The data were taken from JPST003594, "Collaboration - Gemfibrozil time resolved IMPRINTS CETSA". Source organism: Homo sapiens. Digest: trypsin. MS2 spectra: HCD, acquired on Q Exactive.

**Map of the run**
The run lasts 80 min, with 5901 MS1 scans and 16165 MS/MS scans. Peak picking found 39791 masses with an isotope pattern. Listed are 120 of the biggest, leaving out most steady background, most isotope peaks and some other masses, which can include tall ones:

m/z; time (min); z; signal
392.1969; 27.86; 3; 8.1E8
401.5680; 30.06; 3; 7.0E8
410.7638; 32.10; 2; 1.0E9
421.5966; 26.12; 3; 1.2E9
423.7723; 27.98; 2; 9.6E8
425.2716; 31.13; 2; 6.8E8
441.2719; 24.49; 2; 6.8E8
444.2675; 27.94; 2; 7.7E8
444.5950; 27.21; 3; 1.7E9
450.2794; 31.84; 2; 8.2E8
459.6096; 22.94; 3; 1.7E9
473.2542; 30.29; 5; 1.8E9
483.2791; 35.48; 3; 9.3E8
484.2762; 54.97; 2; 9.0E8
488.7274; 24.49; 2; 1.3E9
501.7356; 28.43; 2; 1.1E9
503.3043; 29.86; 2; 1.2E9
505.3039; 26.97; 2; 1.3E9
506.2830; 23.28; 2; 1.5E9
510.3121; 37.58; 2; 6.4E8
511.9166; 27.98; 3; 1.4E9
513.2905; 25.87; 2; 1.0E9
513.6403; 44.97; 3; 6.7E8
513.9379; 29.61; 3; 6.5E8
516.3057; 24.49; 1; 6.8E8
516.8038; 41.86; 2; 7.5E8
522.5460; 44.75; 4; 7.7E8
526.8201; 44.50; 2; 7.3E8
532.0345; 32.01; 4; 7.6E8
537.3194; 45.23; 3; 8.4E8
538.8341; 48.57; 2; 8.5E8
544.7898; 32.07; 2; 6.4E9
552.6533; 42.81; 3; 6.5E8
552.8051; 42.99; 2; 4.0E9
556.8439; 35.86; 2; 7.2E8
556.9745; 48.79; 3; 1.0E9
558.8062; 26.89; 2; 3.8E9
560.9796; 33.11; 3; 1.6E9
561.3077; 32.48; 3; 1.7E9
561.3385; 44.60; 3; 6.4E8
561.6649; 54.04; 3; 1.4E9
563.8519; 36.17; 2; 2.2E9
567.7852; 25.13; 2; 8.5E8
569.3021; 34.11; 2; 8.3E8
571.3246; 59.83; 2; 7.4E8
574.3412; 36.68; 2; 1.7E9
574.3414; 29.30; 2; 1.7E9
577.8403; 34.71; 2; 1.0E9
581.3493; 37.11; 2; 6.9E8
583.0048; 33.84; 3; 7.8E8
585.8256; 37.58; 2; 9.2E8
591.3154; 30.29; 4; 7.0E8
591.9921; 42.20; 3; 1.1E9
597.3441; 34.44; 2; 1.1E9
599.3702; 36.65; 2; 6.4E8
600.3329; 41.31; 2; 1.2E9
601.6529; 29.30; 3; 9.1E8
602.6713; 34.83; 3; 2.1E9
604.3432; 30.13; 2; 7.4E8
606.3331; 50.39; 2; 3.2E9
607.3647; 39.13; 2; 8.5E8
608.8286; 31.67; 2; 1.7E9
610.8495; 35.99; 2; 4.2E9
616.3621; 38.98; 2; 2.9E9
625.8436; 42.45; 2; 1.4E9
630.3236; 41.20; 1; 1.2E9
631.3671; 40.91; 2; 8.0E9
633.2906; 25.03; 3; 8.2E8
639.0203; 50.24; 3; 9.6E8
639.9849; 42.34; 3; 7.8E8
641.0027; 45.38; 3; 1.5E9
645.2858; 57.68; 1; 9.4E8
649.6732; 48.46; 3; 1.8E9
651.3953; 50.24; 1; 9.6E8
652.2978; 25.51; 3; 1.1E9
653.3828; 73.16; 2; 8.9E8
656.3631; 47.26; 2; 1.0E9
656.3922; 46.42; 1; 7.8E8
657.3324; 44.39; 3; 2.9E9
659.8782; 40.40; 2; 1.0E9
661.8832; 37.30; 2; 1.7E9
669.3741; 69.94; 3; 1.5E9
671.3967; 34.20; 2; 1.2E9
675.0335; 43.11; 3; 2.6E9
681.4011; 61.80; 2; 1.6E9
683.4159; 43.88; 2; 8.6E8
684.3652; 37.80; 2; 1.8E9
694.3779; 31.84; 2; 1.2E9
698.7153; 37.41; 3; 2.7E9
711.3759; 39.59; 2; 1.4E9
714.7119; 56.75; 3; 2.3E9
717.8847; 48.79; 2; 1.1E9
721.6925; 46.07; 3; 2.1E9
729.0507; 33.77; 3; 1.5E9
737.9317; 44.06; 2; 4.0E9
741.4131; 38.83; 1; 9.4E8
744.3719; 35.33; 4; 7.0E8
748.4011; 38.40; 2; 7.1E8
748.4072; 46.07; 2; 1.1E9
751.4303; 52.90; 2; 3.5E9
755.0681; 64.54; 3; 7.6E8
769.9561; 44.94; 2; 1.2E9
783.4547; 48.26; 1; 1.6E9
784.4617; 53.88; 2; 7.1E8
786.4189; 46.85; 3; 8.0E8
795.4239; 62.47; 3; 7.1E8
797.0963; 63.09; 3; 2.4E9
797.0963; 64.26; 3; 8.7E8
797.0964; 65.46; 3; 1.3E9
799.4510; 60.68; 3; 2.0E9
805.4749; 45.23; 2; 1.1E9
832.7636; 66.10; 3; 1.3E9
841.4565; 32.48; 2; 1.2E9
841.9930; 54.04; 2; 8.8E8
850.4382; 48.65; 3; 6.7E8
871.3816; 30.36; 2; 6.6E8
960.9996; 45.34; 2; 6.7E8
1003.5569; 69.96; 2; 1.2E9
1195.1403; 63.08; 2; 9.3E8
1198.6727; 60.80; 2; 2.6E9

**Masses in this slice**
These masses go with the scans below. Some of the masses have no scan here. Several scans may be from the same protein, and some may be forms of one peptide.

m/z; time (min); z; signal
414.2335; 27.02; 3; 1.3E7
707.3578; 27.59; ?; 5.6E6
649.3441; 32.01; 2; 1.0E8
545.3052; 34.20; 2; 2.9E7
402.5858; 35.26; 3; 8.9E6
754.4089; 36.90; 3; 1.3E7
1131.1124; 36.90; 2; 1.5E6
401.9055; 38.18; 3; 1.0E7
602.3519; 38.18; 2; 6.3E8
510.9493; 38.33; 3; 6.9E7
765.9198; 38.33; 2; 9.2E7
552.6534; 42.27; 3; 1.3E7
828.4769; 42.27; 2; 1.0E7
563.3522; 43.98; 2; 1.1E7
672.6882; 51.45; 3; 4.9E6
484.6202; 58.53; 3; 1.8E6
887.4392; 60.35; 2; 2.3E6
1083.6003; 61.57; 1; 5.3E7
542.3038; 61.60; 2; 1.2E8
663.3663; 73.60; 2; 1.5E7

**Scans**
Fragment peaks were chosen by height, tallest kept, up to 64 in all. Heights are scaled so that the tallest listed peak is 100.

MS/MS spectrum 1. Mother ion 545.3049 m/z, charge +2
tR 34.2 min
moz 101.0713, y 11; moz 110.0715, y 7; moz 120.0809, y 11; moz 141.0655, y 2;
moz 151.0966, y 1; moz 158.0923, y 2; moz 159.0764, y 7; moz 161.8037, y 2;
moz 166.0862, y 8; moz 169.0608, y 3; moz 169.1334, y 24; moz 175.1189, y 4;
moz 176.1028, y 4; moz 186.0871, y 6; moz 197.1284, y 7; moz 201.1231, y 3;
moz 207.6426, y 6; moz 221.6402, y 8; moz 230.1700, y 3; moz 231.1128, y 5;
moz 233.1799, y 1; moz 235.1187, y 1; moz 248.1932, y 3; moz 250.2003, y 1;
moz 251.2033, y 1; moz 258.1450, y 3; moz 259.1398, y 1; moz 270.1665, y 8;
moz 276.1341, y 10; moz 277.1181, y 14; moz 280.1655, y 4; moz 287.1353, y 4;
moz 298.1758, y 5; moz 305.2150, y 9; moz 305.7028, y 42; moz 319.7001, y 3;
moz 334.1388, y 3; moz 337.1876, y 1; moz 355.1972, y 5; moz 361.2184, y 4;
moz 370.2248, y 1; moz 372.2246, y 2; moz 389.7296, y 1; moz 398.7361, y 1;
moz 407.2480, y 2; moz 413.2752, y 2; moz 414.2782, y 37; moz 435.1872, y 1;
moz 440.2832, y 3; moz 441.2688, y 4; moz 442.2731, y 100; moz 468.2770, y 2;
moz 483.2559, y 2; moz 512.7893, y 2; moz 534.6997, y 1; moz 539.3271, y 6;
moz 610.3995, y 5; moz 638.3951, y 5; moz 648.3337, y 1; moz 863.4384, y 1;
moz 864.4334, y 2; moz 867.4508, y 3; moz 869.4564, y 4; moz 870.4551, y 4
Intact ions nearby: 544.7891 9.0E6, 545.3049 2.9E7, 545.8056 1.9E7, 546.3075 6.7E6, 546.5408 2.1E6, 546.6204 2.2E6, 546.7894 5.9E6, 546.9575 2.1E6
Peaks accounted for: 166.0862: y1+ +F | 648.3337: y6+ | 442.2731: b1+ +[TMTpro]-H | 539.3271: b2+ +P | 638.3951: b3+ +V | 370.2248: b4++ +T | 398.7361: b5++ +G | 276.1341: y2-H2O+ | 277.1181: y2-NH3+ | 334.1388: y3-NH3+ | 435.1872: y4-NH3+ | 361.2184: b4-H2O++ | 389.7296: b5-H2O++ | 414.2782: a1+ | 610.3995: a3+ | 141.0655: int TG-H2O | 158.0923: int GQ-CO | 159.0764: int TG | 169.1334: int PV-CO | 186.0871: int GQ | 197.1284: int PV | 201.1231: int VT | 258.1450: int VTG | 280.1655: int PVT-H2O | 287.1353: int TGQ | 298.1758: int PVT | 355.1972: int PVTG | 483.2559: int PVTGQ | 101.0713: immonium Q | 110.0715: immonium H | 120.0809: immonium F | 305.2150: whole tag
Peptide: [TMTpro]-HPVTGQF
Conf.: 0.98
Protein: Transferrin receptor protein 1 (TFRC, P02786) (or a close relative)

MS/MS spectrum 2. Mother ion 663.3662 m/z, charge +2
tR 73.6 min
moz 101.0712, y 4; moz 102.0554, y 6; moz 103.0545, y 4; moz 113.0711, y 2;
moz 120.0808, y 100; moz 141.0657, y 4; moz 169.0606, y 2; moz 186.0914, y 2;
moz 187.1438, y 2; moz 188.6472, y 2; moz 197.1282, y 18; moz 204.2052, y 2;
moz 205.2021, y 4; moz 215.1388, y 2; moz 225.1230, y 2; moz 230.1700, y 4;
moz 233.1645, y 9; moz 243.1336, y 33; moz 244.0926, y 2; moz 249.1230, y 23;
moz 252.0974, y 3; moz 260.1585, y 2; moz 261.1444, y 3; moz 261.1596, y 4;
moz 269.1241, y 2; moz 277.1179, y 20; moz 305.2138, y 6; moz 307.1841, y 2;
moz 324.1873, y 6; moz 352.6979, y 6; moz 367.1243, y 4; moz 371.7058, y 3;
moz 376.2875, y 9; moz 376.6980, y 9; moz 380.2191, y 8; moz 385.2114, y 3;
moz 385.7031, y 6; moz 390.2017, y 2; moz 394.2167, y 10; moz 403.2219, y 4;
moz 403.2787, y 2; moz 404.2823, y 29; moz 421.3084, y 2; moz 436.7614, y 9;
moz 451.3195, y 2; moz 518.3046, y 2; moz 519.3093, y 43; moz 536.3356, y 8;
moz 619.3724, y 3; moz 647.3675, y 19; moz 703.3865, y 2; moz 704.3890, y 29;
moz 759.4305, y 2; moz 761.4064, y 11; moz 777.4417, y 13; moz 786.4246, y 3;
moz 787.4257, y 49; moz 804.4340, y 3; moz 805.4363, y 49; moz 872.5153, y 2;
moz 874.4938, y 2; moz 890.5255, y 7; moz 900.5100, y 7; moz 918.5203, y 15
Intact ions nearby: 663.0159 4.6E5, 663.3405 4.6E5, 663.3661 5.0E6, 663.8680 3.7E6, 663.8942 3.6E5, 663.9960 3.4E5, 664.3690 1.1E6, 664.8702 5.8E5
Peaks accounted for: 261.1444: y2+ +EL | 404.2823: b1+ +[TMTpro]-V | 519.3093: b2+ +D | 647.3675: b3+ +Q | 704.3890: b4+ +G | 805.4363: b5+ +T | 918.5203: b6+ +L | 243.1336: y2-H2O+ | 390.2017: y3-H2O+ | 787.4257: b5-H2O+ | 900.5100: b6-H2O+ | 376.2875: a1+ | 619.3724: a3+ | 777.4417: a5+ | 890.5255: a6+ | 187.1438: int TL-CO | 197.1282: int TL-H2O | 215.1388: int TL | 233.1645: int LF-CO | 244.0926: int DQ | 249.1230: int FE-CO | 261.1596: int LF | 277.1179: int FE | 101.0712: immonium Q | 102.0554: immonium E | 120.0808: immonium F | 305.2138: whole tag
Peptide: [TMTpro]-VDQGTLFEL
Conf.: 0.99
Protein: S-phase kinase-associated protein 1 (SKP1, P63208)

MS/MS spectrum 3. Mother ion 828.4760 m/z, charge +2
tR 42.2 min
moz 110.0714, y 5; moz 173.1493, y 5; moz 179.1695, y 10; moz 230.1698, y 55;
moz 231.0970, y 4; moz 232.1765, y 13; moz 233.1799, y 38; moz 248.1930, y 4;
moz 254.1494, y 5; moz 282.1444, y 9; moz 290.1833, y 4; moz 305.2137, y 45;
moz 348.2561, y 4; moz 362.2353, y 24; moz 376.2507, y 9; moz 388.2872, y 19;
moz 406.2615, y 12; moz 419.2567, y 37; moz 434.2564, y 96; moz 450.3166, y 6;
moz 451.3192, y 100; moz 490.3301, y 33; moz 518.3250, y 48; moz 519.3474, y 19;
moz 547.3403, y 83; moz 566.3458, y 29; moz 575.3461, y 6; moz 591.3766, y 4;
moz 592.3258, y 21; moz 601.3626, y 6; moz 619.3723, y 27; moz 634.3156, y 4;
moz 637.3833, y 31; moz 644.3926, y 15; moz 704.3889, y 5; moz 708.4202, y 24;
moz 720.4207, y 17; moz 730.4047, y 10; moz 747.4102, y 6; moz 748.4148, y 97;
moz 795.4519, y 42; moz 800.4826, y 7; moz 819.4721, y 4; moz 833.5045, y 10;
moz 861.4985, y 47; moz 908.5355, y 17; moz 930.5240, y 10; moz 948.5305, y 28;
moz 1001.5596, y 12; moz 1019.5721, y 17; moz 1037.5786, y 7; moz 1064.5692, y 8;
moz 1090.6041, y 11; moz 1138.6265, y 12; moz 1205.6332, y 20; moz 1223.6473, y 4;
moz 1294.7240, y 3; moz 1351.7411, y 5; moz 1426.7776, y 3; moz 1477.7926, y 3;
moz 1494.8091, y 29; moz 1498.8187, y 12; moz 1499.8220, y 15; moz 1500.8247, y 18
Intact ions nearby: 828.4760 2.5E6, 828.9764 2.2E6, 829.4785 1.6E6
Peaks accounted for: 451.3192: y1+ +K[TMTpro] | 566.3458: y2+ +D | 637.3833: y3+ +A | 708.4202: y4+ +A | 795.4519: y5+ +S | 908.5355: y6+ +I | 1037.5786: y7+ +E | 1138.6265: y8+ +T | 1294.7240: y10+ +GV | 362.2353: b1+ +[TMTpro]-G | 419.2567: b2+ +G | 518.3250: b3+ +V | 619.3723: b4+ +T | 748.4148: b5+ +E | 861.4985: b6+ +I | 948.5305: b7+ +S | 1019.5721: b8+ +A | 1090.6041: b9+ +A | 1205.6332: b10+ +D | 601.3626: b4-H2O+ | 730.4047: b5-H2O+ | 930.5240: b7-H2O+ | 1001.5596: b8-H2O+ | 490.3301: a3+ | 591.3766: a4+ | 720.4207: a5+ | 833.5045: a6+ | 819.4721: prec-H2O++ | 231.0970: int TE | 305.2137: whole tag
Peptide: [TMTpro]-GGVTEISAADK[TMTpro]
Conf.: 0.99
Protein: Xaa-Pro aminopeptidase 1 (XPNPEP1, Q9NQW7)

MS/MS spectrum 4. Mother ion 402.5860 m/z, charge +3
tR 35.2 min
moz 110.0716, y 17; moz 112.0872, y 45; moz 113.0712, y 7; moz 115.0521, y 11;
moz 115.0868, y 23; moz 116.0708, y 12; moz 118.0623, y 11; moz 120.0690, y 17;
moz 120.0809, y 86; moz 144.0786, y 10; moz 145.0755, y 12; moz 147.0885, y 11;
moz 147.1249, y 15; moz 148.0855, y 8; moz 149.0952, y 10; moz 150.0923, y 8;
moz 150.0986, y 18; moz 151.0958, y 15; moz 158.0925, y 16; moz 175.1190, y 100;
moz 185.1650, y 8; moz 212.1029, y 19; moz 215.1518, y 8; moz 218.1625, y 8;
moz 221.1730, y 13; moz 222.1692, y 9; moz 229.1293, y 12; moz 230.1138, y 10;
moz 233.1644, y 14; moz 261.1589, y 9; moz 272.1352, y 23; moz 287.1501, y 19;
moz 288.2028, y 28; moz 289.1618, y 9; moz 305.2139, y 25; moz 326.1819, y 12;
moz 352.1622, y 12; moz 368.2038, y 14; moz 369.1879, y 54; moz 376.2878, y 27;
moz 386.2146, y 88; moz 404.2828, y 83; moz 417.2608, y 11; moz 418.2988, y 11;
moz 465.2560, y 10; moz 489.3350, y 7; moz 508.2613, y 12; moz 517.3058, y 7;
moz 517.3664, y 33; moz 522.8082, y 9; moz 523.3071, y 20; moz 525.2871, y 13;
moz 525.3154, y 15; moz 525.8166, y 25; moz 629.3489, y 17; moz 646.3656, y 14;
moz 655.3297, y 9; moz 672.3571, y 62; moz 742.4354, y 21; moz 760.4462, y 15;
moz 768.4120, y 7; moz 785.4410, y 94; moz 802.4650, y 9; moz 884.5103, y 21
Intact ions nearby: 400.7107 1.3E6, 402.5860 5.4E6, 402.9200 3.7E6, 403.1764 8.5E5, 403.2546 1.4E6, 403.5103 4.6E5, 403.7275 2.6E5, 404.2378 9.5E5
Peaks accounted for: 175.1190: y1+ +R | 289.1618: y2+ +N | 386.2146: y3+ +P | 802.4650: y6+ +LRF | 404.2828: b1+ +[TMTpro]-V | 517.3664: b2+ +L | 158.0925: y1-NH3+ | 272.1352: y2-NH3+ | 368.2038: y3-H2O+ | 369.1879: y3-NH3+ | 672.3571: y5-NH3+ | 785.4410: y6-NH3+ | 376.2878: a1+ | 212.1029: int PN | 417.2608: int LRF | 112.0872: immonium R-NH3 | 120.0809: immonium F | 305.2139: whole tag
Peptide: [TMTpro]-VLRFPNR
Conf.: 0.95
Protein: 5-taurinomethyluridine-[tRNA] synthase subunit MTO1, mitochondrial (MTO1, Q9Y2Z2)

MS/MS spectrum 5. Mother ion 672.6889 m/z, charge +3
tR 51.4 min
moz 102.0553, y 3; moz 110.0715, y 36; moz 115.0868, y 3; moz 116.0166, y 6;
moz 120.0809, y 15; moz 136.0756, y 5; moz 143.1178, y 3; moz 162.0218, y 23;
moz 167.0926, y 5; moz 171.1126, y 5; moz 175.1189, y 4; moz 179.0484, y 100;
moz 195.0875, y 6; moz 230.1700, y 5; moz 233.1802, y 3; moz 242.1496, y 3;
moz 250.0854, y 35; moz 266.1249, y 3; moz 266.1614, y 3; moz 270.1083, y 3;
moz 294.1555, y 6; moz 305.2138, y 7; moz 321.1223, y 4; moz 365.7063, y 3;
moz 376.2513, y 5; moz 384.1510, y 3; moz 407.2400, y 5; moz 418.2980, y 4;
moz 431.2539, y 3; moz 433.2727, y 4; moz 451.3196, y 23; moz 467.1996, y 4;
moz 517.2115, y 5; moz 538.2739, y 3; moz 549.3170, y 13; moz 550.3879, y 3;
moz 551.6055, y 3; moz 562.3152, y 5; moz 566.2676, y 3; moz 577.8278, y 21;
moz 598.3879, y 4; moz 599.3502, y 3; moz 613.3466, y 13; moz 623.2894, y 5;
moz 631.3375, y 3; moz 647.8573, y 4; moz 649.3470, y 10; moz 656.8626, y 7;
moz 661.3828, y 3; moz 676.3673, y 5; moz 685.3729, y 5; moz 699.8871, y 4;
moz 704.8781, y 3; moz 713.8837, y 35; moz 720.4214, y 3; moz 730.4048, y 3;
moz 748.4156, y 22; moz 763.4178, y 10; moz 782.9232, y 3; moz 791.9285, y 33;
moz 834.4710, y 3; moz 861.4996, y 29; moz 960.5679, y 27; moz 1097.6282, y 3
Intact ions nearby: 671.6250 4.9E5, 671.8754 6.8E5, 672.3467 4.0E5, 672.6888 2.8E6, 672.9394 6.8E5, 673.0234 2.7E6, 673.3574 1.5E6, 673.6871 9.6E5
Peaks accounted for: 179.0484: y1+ +C[Carbamidomethyl] | 250.0854: y2+ +A | 321.1223: y3+ +A | 376.2513: b1+ +[TMTpro]-A | 433.2727: b2+ +G | 562.3152: b3+ +E | 649.3470: b4+ +S | 748.4156: b5+ +V | 861.4996: b6+ +L | 960.5679: b7+ +V | 1097.6282: b8+ +H | 549.3170: b8++ | 577.8278: b9++ +G | 613.3466: b10++ +A | 656.8626: b11++ +S | 685.3729: b12++ +G | 713.8837: b13++ +G | 763.4178: b14++ +V | 791.9285: b15++ +G | 631.3375: b4-H2O+ | 730.4048: b5-H2O+ | 647.8573: b11-H2O++ | 676.3673: b12-H2O++ | 704.8781: b13-H2O++ | 782.9232: b15-H2O++ | 720.4214: a5+ | 143.1178: int GL-CO | 167.0926: int HG-CO | 171.1126: int GL | 195.0875: int HG | 242.1496: int GLA | 266.1249: int HGA | 294.1555: int VHG | 407.2400: int LVHG | 102.0553: immonium E | 110.0715: immonium H | 305.2138: whole tag
Peptide: [TMTpro]-AGESVLVHGASGGVGLAAC[Carbamidomethyl]
Conf.: 0.99
Protein: Quinone oxidoreductase (CRYZ, Q08257)

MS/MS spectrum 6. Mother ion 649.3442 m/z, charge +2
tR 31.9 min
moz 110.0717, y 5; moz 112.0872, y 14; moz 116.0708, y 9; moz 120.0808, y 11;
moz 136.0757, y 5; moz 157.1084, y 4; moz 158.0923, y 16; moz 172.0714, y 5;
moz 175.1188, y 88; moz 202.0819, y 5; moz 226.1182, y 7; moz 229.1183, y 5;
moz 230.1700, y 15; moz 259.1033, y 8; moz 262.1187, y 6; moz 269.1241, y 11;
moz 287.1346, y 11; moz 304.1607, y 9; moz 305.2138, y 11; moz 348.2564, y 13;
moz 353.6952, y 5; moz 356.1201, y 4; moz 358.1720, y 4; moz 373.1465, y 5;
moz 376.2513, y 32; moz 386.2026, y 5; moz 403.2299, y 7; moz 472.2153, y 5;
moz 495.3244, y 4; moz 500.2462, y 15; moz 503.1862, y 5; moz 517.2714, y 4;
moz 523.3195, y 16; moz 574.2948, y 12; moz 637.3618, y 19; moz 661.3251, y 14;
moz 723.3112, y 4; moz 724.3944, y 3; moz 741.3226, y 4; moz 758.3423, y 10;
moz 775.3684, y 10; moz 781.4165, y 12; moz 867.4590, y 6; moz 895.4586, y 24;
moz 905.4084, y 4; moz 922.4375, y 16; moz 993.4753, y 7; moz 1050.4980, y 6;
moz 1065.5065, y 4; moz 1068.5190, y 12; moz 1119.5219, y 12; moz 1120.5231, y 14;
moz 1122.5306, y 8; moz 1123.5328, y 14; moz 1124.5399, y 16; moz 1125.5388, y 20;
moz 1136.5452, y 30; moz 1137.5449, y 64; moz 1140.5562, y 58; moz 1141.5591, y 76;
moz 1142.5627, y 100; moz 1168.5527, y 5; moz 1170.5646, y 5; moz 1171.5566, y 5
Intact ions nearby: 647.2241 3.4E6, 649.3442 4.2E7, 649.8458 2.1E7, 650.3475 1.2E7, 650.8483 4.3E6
Peaks accounted for: 175.1188: y1+ +R | 304.1607: y2+ +E | 403.2299: y3+ +V | 517.2714: y4+ +N | 574.2948: y5+ +G | 661.3251: y6+ +S | 775.3684: y7+ +N | 922.4375: y8+ +F | 376.2513: b1+ +[TMTpro]-A | 523.3195: b2+ +F | 637.3618: b3+ +N | 724.3944: b4+ +S | 781.4165: b5+ +G | 895.4586: b6+ +N | 157.1084: y1-H2O+ | 158.0923: y1-NH3+ | 287.1346: y2-NH3+ | 386.2026: y3-NH3+ | 500.2462: y4-NH3+ | 758.3423: y7-NH3+ | 905.4084: y8-NH3+ | 348.2564: a1+ | 495.3244: a2+ | 867.4590: a6+ | 259.1033: int NSG | 358.1720: int SGNV | 373.1465: int NSGN | 112.0872: immonium R-NH3 | 120.0808: immonium F | 305.2138: whole tag
Peptide: [TMTpro]-AFNSGNVER
Conf.: 0.99
Protein: 26S proteasome non-ATPase regulatory subunit 13 (PSMD13, Q9UNM6)

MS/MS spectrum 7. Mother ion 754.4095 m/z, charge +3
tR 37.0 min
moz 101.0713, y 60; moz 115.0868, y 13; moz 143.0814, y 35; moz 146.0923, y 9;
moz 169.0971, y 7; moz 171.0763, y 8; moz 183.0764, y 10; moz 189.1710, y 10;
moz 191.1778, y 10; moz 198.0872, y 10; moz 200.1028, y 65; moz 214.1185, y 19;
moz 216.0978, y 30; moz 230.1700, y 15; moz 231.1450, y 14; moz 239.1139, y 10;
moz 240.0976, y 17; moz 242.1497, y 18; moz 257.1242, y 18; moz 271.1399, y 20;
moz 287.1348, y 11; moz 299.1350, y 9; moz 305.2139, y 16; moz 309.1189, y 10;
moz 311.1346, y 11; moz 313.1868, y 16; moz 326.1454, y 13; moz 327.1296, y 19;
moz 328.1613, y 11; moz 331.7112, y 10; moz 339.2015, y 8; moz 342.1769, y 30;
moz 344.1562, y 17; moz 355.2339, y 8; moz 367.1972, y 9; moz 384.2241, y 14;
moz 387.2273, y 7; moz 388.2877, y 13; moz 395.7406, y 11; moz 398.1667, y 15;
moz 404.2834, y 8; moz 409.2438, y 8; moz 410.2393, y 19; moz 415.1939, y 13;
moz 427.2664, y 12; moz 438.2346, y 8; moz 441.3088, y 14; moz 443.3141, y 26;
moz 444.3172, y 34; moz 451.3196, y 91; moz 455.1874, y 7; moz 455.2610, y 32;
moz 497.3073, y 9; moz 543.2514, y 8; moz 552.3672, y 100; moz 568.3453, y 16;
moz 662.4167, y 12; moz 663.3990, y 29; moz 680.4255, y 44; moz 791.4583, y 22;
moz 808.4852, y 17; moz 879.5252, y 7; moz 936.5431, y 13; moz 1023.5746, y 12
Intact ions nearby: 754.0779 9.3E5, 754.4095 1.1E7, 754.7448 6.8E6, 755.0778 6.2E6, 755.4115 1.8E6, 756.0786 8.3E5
Peaks accounted for: 451.3196: y1+ +K[TMTpro] | 552.3672: y2+ +T | 680.4255: y3+ +Q | 808.4852: y4+ +Q | 879.5252: y5+ +A | 936.5431: y6+ +G | 1023.5746: y7+ +S | 143.0814: b2+ +AA | 214.1185: b3+ +A | 342.1769: b4+ +Q | 455.2610: b5+ +L | 568.3453: b6+ +L | 662.4167: y3-H2O+ | 663.3990: y3-NH3+ | 331.7112: y3-H2O++ | 791.4583: y4-NH3+ | 395.7406: y4-H2O++ | 438.2346: b5-NH3+ | 115.0868: a2+ | 427.2664: a5+ | 198.0872: int QS-H2O | 200.1028: int AQ | 216.0978: int QS | 242.1497: int QL | 257.1242: int QQ | 271.1399: int AAQ | 287.1348: int SQA | 313.1868: int AQL | 326.1454: int QSQ-H2O | 328.1613: int QAQ | 344.1562: int QSQ | 355.2339: int QLL | 384.2241: int AAQL | 415.1939: int QSQA | 101.0713: immonium Q | 305.2139: whole tag
Peptide: AAAQLLQSQAQQSGAQQTK[TMTpro]
Conf.: 0.99
Protein: Septin-11 (SEPTIN11, Q9NVA2)

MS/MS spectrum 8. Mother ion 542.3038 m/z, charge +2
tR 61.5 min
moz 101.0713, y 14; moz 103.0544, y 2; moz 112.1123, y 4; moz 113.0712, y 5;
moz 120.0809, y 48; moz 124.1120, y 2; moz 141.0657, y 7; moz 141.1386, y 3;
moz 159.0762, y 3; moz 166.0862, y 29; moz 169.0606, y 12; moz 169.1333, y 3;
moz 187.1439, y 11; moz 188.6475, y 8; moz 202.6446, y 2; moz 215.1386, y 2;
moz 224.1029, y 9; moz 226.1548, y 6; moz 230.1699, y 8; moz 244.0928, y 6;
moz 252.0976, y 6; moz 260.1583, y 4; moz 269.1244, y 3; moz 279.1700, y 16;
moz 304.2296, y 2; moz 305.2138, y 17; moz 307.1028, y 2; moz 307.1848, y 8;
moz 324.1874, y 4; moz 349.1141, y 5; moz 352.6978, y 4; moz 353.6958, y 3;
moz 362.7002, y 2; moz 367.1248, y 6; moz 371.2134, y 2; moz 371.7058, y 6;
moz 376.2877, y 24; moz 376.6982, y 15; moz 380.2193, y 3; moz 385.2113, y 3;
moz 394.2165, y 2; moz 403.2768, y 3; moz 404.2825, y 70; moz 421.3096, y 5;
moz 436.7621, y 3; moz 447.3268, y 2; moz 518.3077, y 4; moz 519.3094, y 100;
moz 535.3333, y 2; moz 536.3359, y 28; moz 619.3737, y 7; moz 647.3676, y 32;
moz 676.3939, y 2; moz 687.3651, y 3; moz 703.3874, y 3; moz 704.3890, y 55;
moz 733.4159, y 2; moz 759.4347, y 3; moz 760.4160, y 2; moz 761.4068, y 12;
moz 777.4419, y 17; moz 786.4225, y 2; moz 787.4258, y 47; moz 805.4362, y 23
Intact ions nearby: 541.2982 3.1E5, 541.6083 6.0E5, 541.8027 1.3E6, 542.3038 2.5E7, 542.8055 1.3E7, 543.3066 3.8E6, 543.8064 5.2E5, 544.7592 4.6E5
Relative to scan 2, the neutral mass is about 242.12 Da lighter. Recurring here: that scan's b1+, b2+, b3+, b4+ and b5+.
Peaks accounted for: 166.0862: y1+ +F | 279.1700: y2+ +L | 380.2193: y3+ +T | 404.2825: b1+ +[TMTpro]-V | 519.3094: b2+ +D | 647.3676: b3+ +Q | 704.3890: b4+ +G | 805.4362: b5+ +T | 687.3651: b4-NH3+ | 787.4258: b5-H2O+ | 376.2877: a1+ | 619.3737: a3+ | 676.3939: a4+ | 777.4419: a5+ | 141.0657: int GT-H2O | 159.0762: int GT | 187.1439: int TL-CO | 215.1386: int TL | 244.0928: int DQ | 101.0713: immonium Q | 120.0809: immonium F | 305.2138: whole tag
Peptide: [TMTpro]-VDQGTLF
Conf.: 0.98
Protein: S-phase kinase-associated protein 1 (SKP1, P63208)

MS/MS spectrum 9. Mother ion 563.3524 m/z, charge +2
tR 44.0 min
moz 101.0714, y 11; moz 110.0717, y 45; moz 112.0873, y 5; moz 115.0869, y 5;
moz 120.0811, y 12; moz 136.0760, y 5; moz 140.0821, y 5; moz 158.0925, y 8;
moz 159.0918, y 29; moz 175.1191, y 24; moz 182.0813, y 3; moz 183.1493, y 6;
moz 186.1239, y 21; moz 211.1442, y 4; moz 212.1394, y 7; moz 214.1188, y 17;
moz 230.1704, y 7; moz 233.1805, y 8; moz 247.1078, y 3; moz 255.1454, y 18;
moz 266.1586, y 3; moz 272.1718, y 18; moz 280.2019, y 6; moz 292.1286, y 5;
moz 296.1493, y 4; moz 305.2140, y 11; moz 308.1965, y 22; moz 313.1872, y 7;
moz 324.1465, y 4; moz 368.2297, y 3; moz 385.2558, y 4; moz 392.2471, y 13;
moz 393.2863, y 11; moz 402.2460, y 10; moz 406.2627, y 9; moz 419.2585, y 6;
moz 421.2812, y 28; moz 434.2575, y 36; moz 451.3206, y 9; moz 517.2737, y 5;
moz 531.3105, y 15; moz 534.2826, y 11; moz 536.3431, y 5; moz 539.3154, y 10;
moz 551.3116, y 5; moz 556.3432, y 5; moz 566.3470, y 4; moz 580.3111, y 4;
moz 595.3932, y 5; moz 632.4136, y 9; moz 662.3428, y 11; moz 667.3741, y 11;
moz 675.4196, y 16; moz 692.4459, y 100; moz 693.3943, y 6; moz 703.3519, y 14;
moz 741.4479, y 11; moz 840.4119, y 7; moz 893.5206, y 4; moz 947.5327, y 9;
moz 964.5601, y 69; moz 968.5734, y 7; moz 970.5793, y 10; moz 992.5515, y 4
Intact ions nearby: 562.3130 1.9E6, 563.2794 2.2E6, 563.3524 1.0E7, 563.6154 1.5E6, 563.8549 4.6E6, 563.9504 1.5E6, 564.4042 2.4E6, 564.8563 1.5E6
Peaks accounted for: 175.1191: y1+ +R | 272.1718: y2+ +P | 385.2558: y3+ +L | 595.3932: y5+ +PI | 692.4459: y6+ +P | 434.2575: b1+ +[TMTpro]-E | 531.3105: b2+ +P | 741.4479: b4+ +PI | 158.0925: y1-NH3+ | 255.1454: y2-NH3+ | 368.2297: y3-NH3+ | 675.4196: y6-NH3+ | 406.2627: a1+ | 308.1965: int PPI | 421.2812: int PPIL | 112.0873: immonium R-NH3 | 305.2140: whole tag
Peptide: [TMTpro]-EPPILPR
Conf.: 0.98
Protein: NudC domain-containing protein 3 (NUDCD3, Q8IVD9)

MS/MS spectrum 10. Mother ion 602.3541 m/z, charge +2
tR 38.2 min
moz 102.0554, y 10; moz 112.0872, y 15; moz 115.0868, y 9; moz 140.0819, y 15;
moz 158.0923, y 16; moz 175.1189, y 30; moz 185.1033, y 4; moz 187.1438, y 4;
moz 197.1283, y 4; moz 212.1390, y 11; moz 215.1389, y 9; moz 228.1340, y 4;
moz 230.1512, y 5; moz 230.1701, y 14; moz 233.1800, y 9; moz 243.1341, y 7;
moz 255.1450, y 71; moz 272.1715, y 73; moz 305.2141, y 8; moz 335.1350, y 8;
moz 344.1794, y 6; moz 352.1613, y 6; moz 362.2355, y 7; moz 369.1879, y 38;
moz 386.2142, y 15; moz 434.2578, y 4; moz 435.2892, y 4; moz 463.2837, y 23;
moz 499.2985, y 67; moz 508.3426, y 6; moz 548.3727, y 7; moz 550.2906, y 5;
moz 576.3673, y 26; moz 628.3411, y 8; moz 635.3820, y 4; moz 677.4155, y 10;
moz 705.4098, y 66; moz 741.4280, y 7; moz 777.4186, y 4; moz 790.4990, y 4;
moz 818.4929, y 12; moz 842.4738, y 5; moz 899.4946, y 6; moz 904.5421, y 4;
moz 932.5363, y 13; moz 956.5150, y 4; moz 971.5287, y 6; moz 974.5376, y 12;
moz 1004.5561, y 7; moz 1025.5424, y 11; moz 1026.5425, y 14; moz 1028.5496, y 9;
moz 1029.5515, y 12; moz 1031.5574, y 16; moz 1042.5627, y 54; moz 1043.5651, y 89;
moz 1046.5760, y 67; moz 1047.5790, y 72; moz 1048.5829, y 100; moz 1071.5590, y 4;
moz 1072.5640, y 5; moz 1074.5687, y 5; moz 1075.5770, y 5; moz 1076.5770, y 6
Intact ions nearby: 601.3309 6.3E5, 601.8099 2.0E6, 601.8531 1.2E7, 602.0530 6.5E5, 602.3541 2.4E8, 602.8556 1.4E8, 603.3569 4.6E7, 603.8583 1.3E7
Peaks accounted for: 175.1189: y1+ +R | 272.1715: y2+ +P | 386.2142: y3+ +N | 499.2985: y4+ +I | 628.3411: y5+ +E | 741.4280: y6+ +I | 842.4738: y7+ +T | 362.2355: b1+ +[TMTpro]-G | 463.2837: b2+ +T | 576.3673: b3+ +I | 705.4098: b4+ +E | 818.4929: b5+ +I | 932.5363: b6+ +N | 158.0923: y1-NH3+ | 255.1450: y2-NH3+ | 369.1879: y3-NH3+ | 435.2892: a2+ | 548.3727: a3+ | 677.4155: a4+ | 790.4990: a5+ | 904.5421: a6+ | 187.1438: int TI-CO | 197.1283: int TI-H2O | 215.1389: int TI | 228.1340: int IN | 243.1341: int IE | 344.1794: int TIE | 102.0554: immonium E | 112.0872: immonium R-NH3 | 305.2141: whole tag
Peptide: [TMTpro]-GTIEINPR
Conf.: 0.99
Protein: Quinone oxidoreductase (CRYZ, Q08257)

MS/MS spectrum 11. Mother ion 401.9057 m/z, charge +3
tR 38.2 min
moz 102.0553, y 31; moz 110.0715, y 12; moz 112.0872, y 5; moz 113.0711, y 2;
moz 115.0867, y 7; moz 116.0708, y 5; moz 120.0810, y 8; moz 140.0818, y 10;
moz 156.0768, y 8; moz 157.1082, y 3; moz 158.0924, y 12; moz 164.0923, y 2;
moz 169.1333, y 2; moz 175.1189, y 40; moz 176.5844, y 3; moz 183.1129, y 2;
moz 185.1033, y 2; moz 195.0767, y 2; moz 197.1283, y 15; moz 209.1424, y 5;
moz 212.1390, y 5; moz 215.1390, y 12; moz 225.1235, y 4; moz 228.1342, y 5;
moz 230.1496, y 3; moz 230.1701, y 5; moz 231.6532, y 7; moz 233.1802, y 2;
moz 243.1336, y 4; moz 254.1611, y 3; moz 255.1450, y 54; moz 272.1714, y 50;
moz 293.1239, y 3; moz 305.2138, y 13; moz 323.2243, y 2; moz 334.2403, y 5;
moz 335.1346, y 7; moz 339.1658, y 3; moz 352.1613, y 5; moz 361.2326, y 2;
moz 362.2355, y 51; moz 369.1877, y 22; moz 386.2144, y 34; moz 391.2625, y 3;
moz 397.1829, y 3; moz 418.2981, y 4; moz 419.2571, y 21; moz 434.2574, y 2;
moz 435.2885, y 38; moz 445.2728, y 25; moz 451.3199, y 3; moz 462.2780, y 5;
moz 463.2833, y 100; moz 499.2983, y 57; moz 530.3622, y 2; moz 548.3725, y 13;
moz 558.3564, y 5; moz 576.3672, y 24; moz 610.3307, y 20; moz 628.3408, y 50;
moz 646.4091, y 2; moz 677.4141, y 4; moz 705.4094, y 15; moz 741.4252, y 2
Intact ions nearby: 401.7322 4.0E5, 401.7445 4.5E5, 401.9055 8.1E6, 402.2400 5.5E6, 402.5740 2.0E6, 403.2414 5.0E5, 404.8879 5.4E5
Same neutral mass as scan 10, in a different charge state and at about the same time. Shared peaks include scan 10's b3+, b4+, y1+, y2+, y3+, y4+, y5+ and y6+.
Peaks accounted for: 175.1189: y1+ +R | 272.1714: y2+ +P | 386.2144: y3+ +N | 499.2983: y4+ +I | 628.3408: y5+ +E | 741.4252: y6+ +I | 362.2355: b1+ +[TMTpro]-G | 463.2833: b2+ +T | 576.3672: b3+ +I | 705.4094: b4+ +E | 157.1082: y1-H2O+ | 158.0924: y1-NH3+ | 254.1611: y2-H2O+ | 255.1450: y2-NH3+ | 369.1877: y3-NH3+ | 610.3307: y5-H2O+ | 445.2728: b2-H2O+ | 558.3564: b3-H2O+ | 334.2403: a1+ | 435.2885: a2+ | 548.3725: a3+ | 677.4141: a4+ | 197.1283: int TI-H2O | 215.1390: int TI | 225.1235: int IE-H2O | 228.1342: int IN | 243.1336: int IE | 102.0553: immonium E | 112.0872: immonium R-NH3 | 305.2138: whole tag
Peptide: [TMTpro]-GTIEINPR
Conf.: 0.99
Protein: Quinone oxidoreductase (CRYZ, Q08257)

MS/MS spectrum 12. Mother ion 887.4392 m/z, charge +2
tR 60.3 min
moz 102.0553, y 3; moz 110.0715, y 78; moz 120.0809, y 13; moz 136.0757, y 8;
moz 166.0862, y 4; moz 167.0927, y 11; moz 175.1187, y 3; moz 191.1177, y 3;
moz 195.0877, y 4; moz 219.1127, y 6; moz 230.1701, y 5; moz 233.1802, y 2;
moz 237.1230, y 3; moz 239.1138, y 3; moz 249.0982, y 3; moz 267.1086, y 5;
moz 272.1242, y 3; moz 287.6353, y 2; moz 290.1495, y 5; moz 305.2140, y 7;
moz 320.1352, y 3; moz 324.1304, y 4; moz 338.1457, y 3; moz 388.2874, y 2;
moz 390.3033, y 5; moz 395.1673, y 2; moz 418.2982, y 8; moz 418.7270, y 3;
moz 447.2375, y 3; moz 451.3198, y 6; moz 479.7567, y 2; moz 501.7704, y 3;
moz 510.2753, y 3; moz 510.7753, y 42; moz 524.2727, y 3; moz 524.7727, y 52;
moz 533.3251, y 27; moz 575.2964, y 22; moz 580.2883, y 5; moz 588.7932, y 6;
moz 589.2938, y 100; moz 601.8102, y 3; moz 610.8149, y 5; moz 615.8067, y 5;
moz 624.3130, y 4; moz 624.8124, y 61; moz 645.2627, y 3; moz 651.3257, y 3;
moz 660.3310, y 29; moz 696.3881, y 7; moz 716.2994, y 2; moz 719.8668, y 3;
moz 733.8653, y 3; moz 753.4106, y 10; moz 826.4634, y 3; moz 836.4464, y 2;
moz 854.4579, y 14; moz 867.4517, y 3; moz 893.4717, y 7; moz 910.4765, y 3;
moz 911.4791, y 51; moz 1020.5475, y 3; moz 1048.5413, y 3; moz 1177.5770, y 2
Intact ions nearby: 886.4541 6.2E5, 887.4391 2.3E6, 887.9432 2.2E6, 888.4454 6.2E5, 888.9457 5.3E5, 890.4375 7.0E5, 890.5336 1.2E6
Peaks accounted for: 166.0862: y1+ +F | 237.1230: y2+ +A | 418.2982: b1+ +[TMTpro]-I | 533.3251: b2+ +D | 696.3881: b3+ +Y | 753.4106: b4+ +G | 854.4579: b5+ +T | 911.4791: b6+ +G | 1048.5413: b7+ +H | 524.7727: b7++ | 1177.5770: b8+ +E | 589.2938: b8++ | 624.8124: b9++ +A | 660.3310: b10++ +A | 733.8653: b11++ +F | 219.1127: y2-H2O+ | 290.1495: y3-H2O+ | 836.4464: b5-H2O+ | 893.4717: b6-H2O+ | 580.2883: b8-H2O++ | 615.8067: b9-H2O++ | 651.3257: b10-H2O++ | 390.3033: a1+ | 826.4634: a5+ | 1020.5475: a7+ | 167.0927: int GH-CO | 195.0877: int GH | 239.1138: int HE-CO | 249.0982: int HE-H2O | 267.1086: int HE | 272.1242: int EAA | 320.1352: int HEA-H2O | 324.1304: int GHE | 338.1457: int HEA | 395.1673: int GHEA | 102.0553: immonium E | 110.0715: immonium H | 120.0809: immonium F | 136.0757: immonium Y | 305.2140: whole tag
Peptide: [TMTpro]-IDYGTGHEAAFAAF
Conf.: 0.99
Protein: Serine/threonine-protein phosphatase 2A activator (PTPA, Q15257)

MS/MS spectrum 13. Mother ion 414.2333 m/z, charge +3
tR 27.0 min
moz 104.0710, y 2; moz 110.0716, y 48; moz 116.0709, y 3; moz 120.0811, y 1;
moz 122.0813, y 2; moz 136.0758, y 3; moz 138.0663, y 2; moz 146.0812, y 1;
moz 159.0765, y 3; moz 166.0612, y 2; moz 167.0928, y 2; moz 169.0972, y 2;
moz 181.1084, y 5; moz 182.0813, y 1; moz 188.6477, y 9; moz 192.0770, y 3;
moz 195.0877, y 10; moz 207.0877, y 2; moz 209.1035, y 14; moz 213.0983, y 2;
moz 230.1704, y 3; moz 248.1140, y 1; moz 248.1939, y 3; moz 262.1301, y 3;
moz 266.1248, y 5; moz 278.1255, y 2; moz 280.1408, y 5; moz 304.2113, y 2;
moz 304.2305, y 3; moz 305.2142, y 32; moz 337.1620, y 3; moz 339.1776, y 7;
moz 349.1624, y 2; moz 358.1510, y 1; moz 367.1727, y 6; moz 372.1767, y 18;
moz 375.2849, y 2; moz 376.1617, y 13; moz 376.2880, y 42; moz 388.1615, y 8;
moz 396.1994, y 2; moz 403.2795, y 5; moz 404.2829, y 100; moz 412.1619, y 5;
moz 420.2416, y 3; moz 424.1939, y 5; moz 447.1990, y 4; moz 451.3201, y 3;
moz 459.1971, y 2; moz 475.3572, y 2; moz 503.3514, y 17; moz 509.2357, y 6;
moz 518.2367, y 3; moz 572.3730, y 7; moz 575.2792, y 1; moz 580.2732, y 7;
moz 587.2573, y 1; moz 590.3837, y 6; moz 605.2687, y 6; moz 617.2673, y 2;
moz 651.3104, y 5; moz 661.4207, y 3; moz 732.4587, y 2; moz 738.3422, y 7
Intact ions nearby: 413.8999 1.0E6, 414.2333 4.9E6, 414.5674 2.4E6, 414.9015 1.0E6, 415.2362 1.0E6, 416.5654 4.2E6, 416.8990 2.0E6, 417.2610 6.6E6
Peaks accounted for: nothing assigned
Peptide: not identified

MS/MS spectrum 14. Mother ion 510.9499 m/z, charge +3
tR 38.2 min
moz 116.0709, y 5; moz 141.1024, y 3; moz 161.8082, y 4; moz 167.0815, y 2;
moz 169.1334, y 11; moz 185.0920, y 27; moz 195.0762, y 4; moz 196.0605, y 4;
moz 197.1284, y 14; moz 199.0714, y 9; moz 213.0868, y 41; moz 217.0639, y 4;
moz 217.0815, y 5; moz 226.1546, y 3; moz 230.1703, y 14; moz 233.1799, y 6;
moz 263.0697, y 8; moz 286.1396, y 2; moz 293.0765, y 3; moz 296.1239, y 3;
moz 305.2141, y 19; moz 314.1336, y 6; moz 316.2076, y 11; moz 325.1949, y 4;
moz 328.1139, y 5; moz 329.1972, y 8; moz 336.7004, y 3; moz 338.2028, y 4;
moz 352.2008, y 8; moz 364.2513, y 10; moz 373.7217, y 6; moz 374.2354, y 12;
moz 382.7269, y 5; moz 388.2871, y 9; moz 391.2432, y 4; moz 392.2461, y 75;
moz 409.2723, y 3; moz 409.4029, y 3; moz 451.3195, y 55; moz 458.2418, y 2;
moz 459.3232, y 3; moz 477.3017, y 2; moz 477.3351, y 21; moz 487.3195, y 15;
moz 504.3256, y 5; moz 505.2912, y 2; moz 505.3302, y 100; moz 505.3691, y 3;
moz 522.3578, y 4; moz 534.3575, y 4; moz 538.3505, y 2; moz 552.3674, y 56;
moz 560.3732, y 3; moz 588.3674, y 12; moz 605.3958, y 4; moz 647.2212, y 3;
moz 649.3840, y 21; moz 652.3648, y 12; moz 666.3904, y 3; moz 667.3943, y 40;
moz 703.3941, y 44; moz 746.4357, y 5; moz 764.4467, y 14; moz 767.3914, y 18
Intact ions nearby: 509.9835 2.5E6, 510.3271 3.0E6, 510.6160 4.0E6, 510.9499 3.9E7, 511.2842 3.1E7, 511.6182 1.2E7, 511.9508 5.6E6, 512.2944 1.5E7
Peaks accounted for: 451.3195: y1+ +K[TMTpro] | 552.3674: y2+ +T | 667.3943: y3+ +D | 764.4467: y4+ +P | 382.7269: y4++ | 392.2461: b1+ +[TMTpro]-S | 505.3302: b2+ +L | 652.3648: b3+ +M[Oxidation] | 767.3914: b4+ +D | 534.3575: y2-H2O+ | 649.3840: y3-H2O+ | 325.1949: y3-H2O++ | 746.4357: y4-H2O+ | 373.7217: y4-H2O++ | 487.3195: b2-H2O+ | 588.3674: b3-CH4SO+ | 703.3941: b4-CH4SO+ | 364.2513: a1+ | 477.3351: a2+ | 185.0920: int DP-CO | 199.0714: int DT-H2O | 213.0868: int DP | 217.0815: int DT | 263.0697: int M[Oxidation]D | 296.1239: int PDT-H2O | 314.1336: int PDT | 328.1139: int DPD | 305.2141: whole tag
Peptide: [TMTpro]-SLM[Oxidation]DPDTK[TMTpro]
Conf.: 0.99
Protein: Actin-related protein 2/3 complex subunit 3 (ARPC3, O15145)

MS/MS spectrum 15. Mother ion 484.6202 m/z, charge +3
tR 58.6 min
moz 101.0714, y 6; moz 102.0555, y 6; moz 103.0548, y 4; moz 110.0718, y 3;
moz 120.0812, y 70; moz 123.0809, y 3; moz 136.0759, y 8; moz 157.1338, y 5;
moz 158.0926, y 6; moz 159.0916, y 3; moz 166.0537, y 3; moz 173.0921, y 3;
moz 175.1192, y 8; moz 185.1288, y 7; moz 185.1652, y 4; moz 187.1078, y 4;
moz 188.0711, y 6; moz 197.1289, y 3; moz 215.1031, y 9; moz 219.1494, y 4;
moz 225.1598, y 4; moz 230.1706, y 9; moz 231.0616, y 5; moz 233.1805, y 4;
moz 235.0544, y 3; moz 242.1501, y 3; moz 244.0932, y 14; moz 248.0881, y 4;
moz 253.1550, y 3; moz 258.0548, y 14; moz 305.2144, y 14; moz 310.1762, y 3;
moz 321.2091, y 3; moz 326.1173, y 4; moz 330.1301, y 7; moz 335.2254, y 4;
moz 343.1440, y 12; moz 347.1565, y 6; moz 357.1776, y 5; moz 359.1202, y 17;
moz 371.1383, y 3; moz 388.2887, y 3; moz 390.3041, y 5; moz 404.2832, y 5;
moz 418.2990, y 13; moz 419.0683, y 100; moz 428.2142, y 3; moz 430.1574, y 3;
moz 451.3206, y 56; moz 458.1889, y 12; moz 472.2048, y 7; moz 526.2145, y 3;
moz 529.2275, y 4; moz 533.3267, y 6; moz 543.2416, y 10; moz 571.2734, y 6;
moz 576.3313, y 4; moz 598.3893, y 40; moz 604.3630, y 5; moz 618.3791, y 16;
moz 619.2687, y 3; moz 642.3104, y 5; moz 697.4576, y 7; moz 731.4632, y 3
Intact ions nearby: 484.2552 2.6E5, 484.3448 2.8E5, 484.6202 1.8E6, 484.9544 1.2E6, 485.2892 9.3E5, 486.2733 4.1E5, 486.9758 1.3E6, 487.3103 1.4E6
Peaks accounted for: 451.3206: y1+ +K[TMTpro] | 598.3893: y2+ +F | 697.4576: y3+ +V | 215.1031: b2+ +VD | 330.1301: b3+ +D | 458.1889: b4+ +Q | 571.2734: b5+ +I | 642.3104: b6+ +A | 187.1078: a2+ | 357.1776: int DQI | 359.1202: int DDQ | 428.2142: int DQIA | 472.2048: int DDQI | 101.0714: immonium Q | 120.0812: immonium F | 305.2144: whole tag
Peptide: VDDQIAIVFK[TMTpro]
Conf.: 0.99
Protein: Serine/threonine-protein phosphatase 2A activator (PTPA, Q15257)

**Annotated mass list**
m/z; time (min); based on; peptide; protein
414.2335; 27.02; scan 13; unassigned; -
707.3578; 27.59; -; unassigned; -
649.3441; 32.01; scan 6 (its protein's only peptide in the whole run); [TMTpro]-AFNSGNVER; PSMD13 (rests on one peptide)
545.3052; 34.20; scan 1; [TMTpro]-HPVTGQF; TFRC (or a close relative)
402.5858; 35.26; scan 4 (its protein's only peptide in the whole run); [TMTpro]-VLRFPNR; MTO1 (rests on one peptide)
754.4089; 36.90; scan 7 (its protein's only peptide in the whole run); AAAQLLQSQAQQSGAQQTK[TMTpro]; SEPTIN11 (rests on one peptide)
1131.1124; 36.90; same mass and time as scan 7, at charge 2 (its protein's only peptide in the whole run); AAAQLLQSQAQQSGAQQTK[TMTpro]; SEPTIN11 (rests on one peptide)
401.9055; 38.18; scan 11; [TMTpro]-GTIEINPR; CRYZ
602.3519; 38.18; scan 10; [TMTpro]-GTIEINPR; CRYZ
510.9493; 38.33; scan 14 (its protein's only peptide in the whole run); [TMTpro]-SLM[Oxidation]DPDTK[TMTpro]; ARPC3 (rests on one peptide)
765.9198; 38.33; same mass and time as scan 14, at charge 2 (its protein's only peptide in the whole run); [TMTpro]-SLM[Oxidation]DPDTK[TMTpro]; ARPC3 (rests on one peptide)
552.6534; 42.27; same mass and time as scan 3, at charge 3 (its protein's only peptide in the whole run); [TMTpro]-GGVTEISAADK[TMTpro]; XPNPEP1 (rests on one peptide)
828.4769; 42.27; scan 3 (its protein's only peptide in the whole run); [TMTpro]-GGVTEISAADK[TMTpro]; XPNPEP1 (rests on one peptide)
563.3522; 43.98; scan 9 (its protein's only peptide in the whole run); [TMTpro]-EPPILPR; NUDCD3 (rests on one peptide)
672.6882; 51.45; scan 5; [TMTpro]-AGESVLVHGASGGVGLAAC[Carbamidomethyl]; CRYZ
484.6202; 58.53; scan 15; VDDQIAIVFK[TMTpro]; PTPA
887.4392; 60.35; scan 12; [TMTpro]-IDYGTGHEAAFAAF; PTPA
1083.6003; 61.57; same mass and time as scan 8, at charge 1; [TMTpro]-VDQGTLF; SKP1
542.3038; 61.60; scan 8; [TMTpro]-VDQGTLF; SKP1
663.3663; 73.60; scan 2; [TMTpro]-VDQGTLFEL; SKP1

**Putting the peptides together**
- Scans 2 and 8: 2 peptides of S-phase kinase-associated protein 1 (SKP1, P63208). These scans cover residues 95-103 of its 163 residues.
- Scans 5, 10 and 11: 2 peptides of Quinone oxidoreductase (CRYZ, Q08257). These scans cover residues 148-166 and 250-257 of its 329 residues.
- Scans 12 and 15: 2 peptides of Serine/threonine-protein phosphatase 2A activator (PTPA, Q15257). These scans cover residues 184-197 and 209-218 of its 358 residues.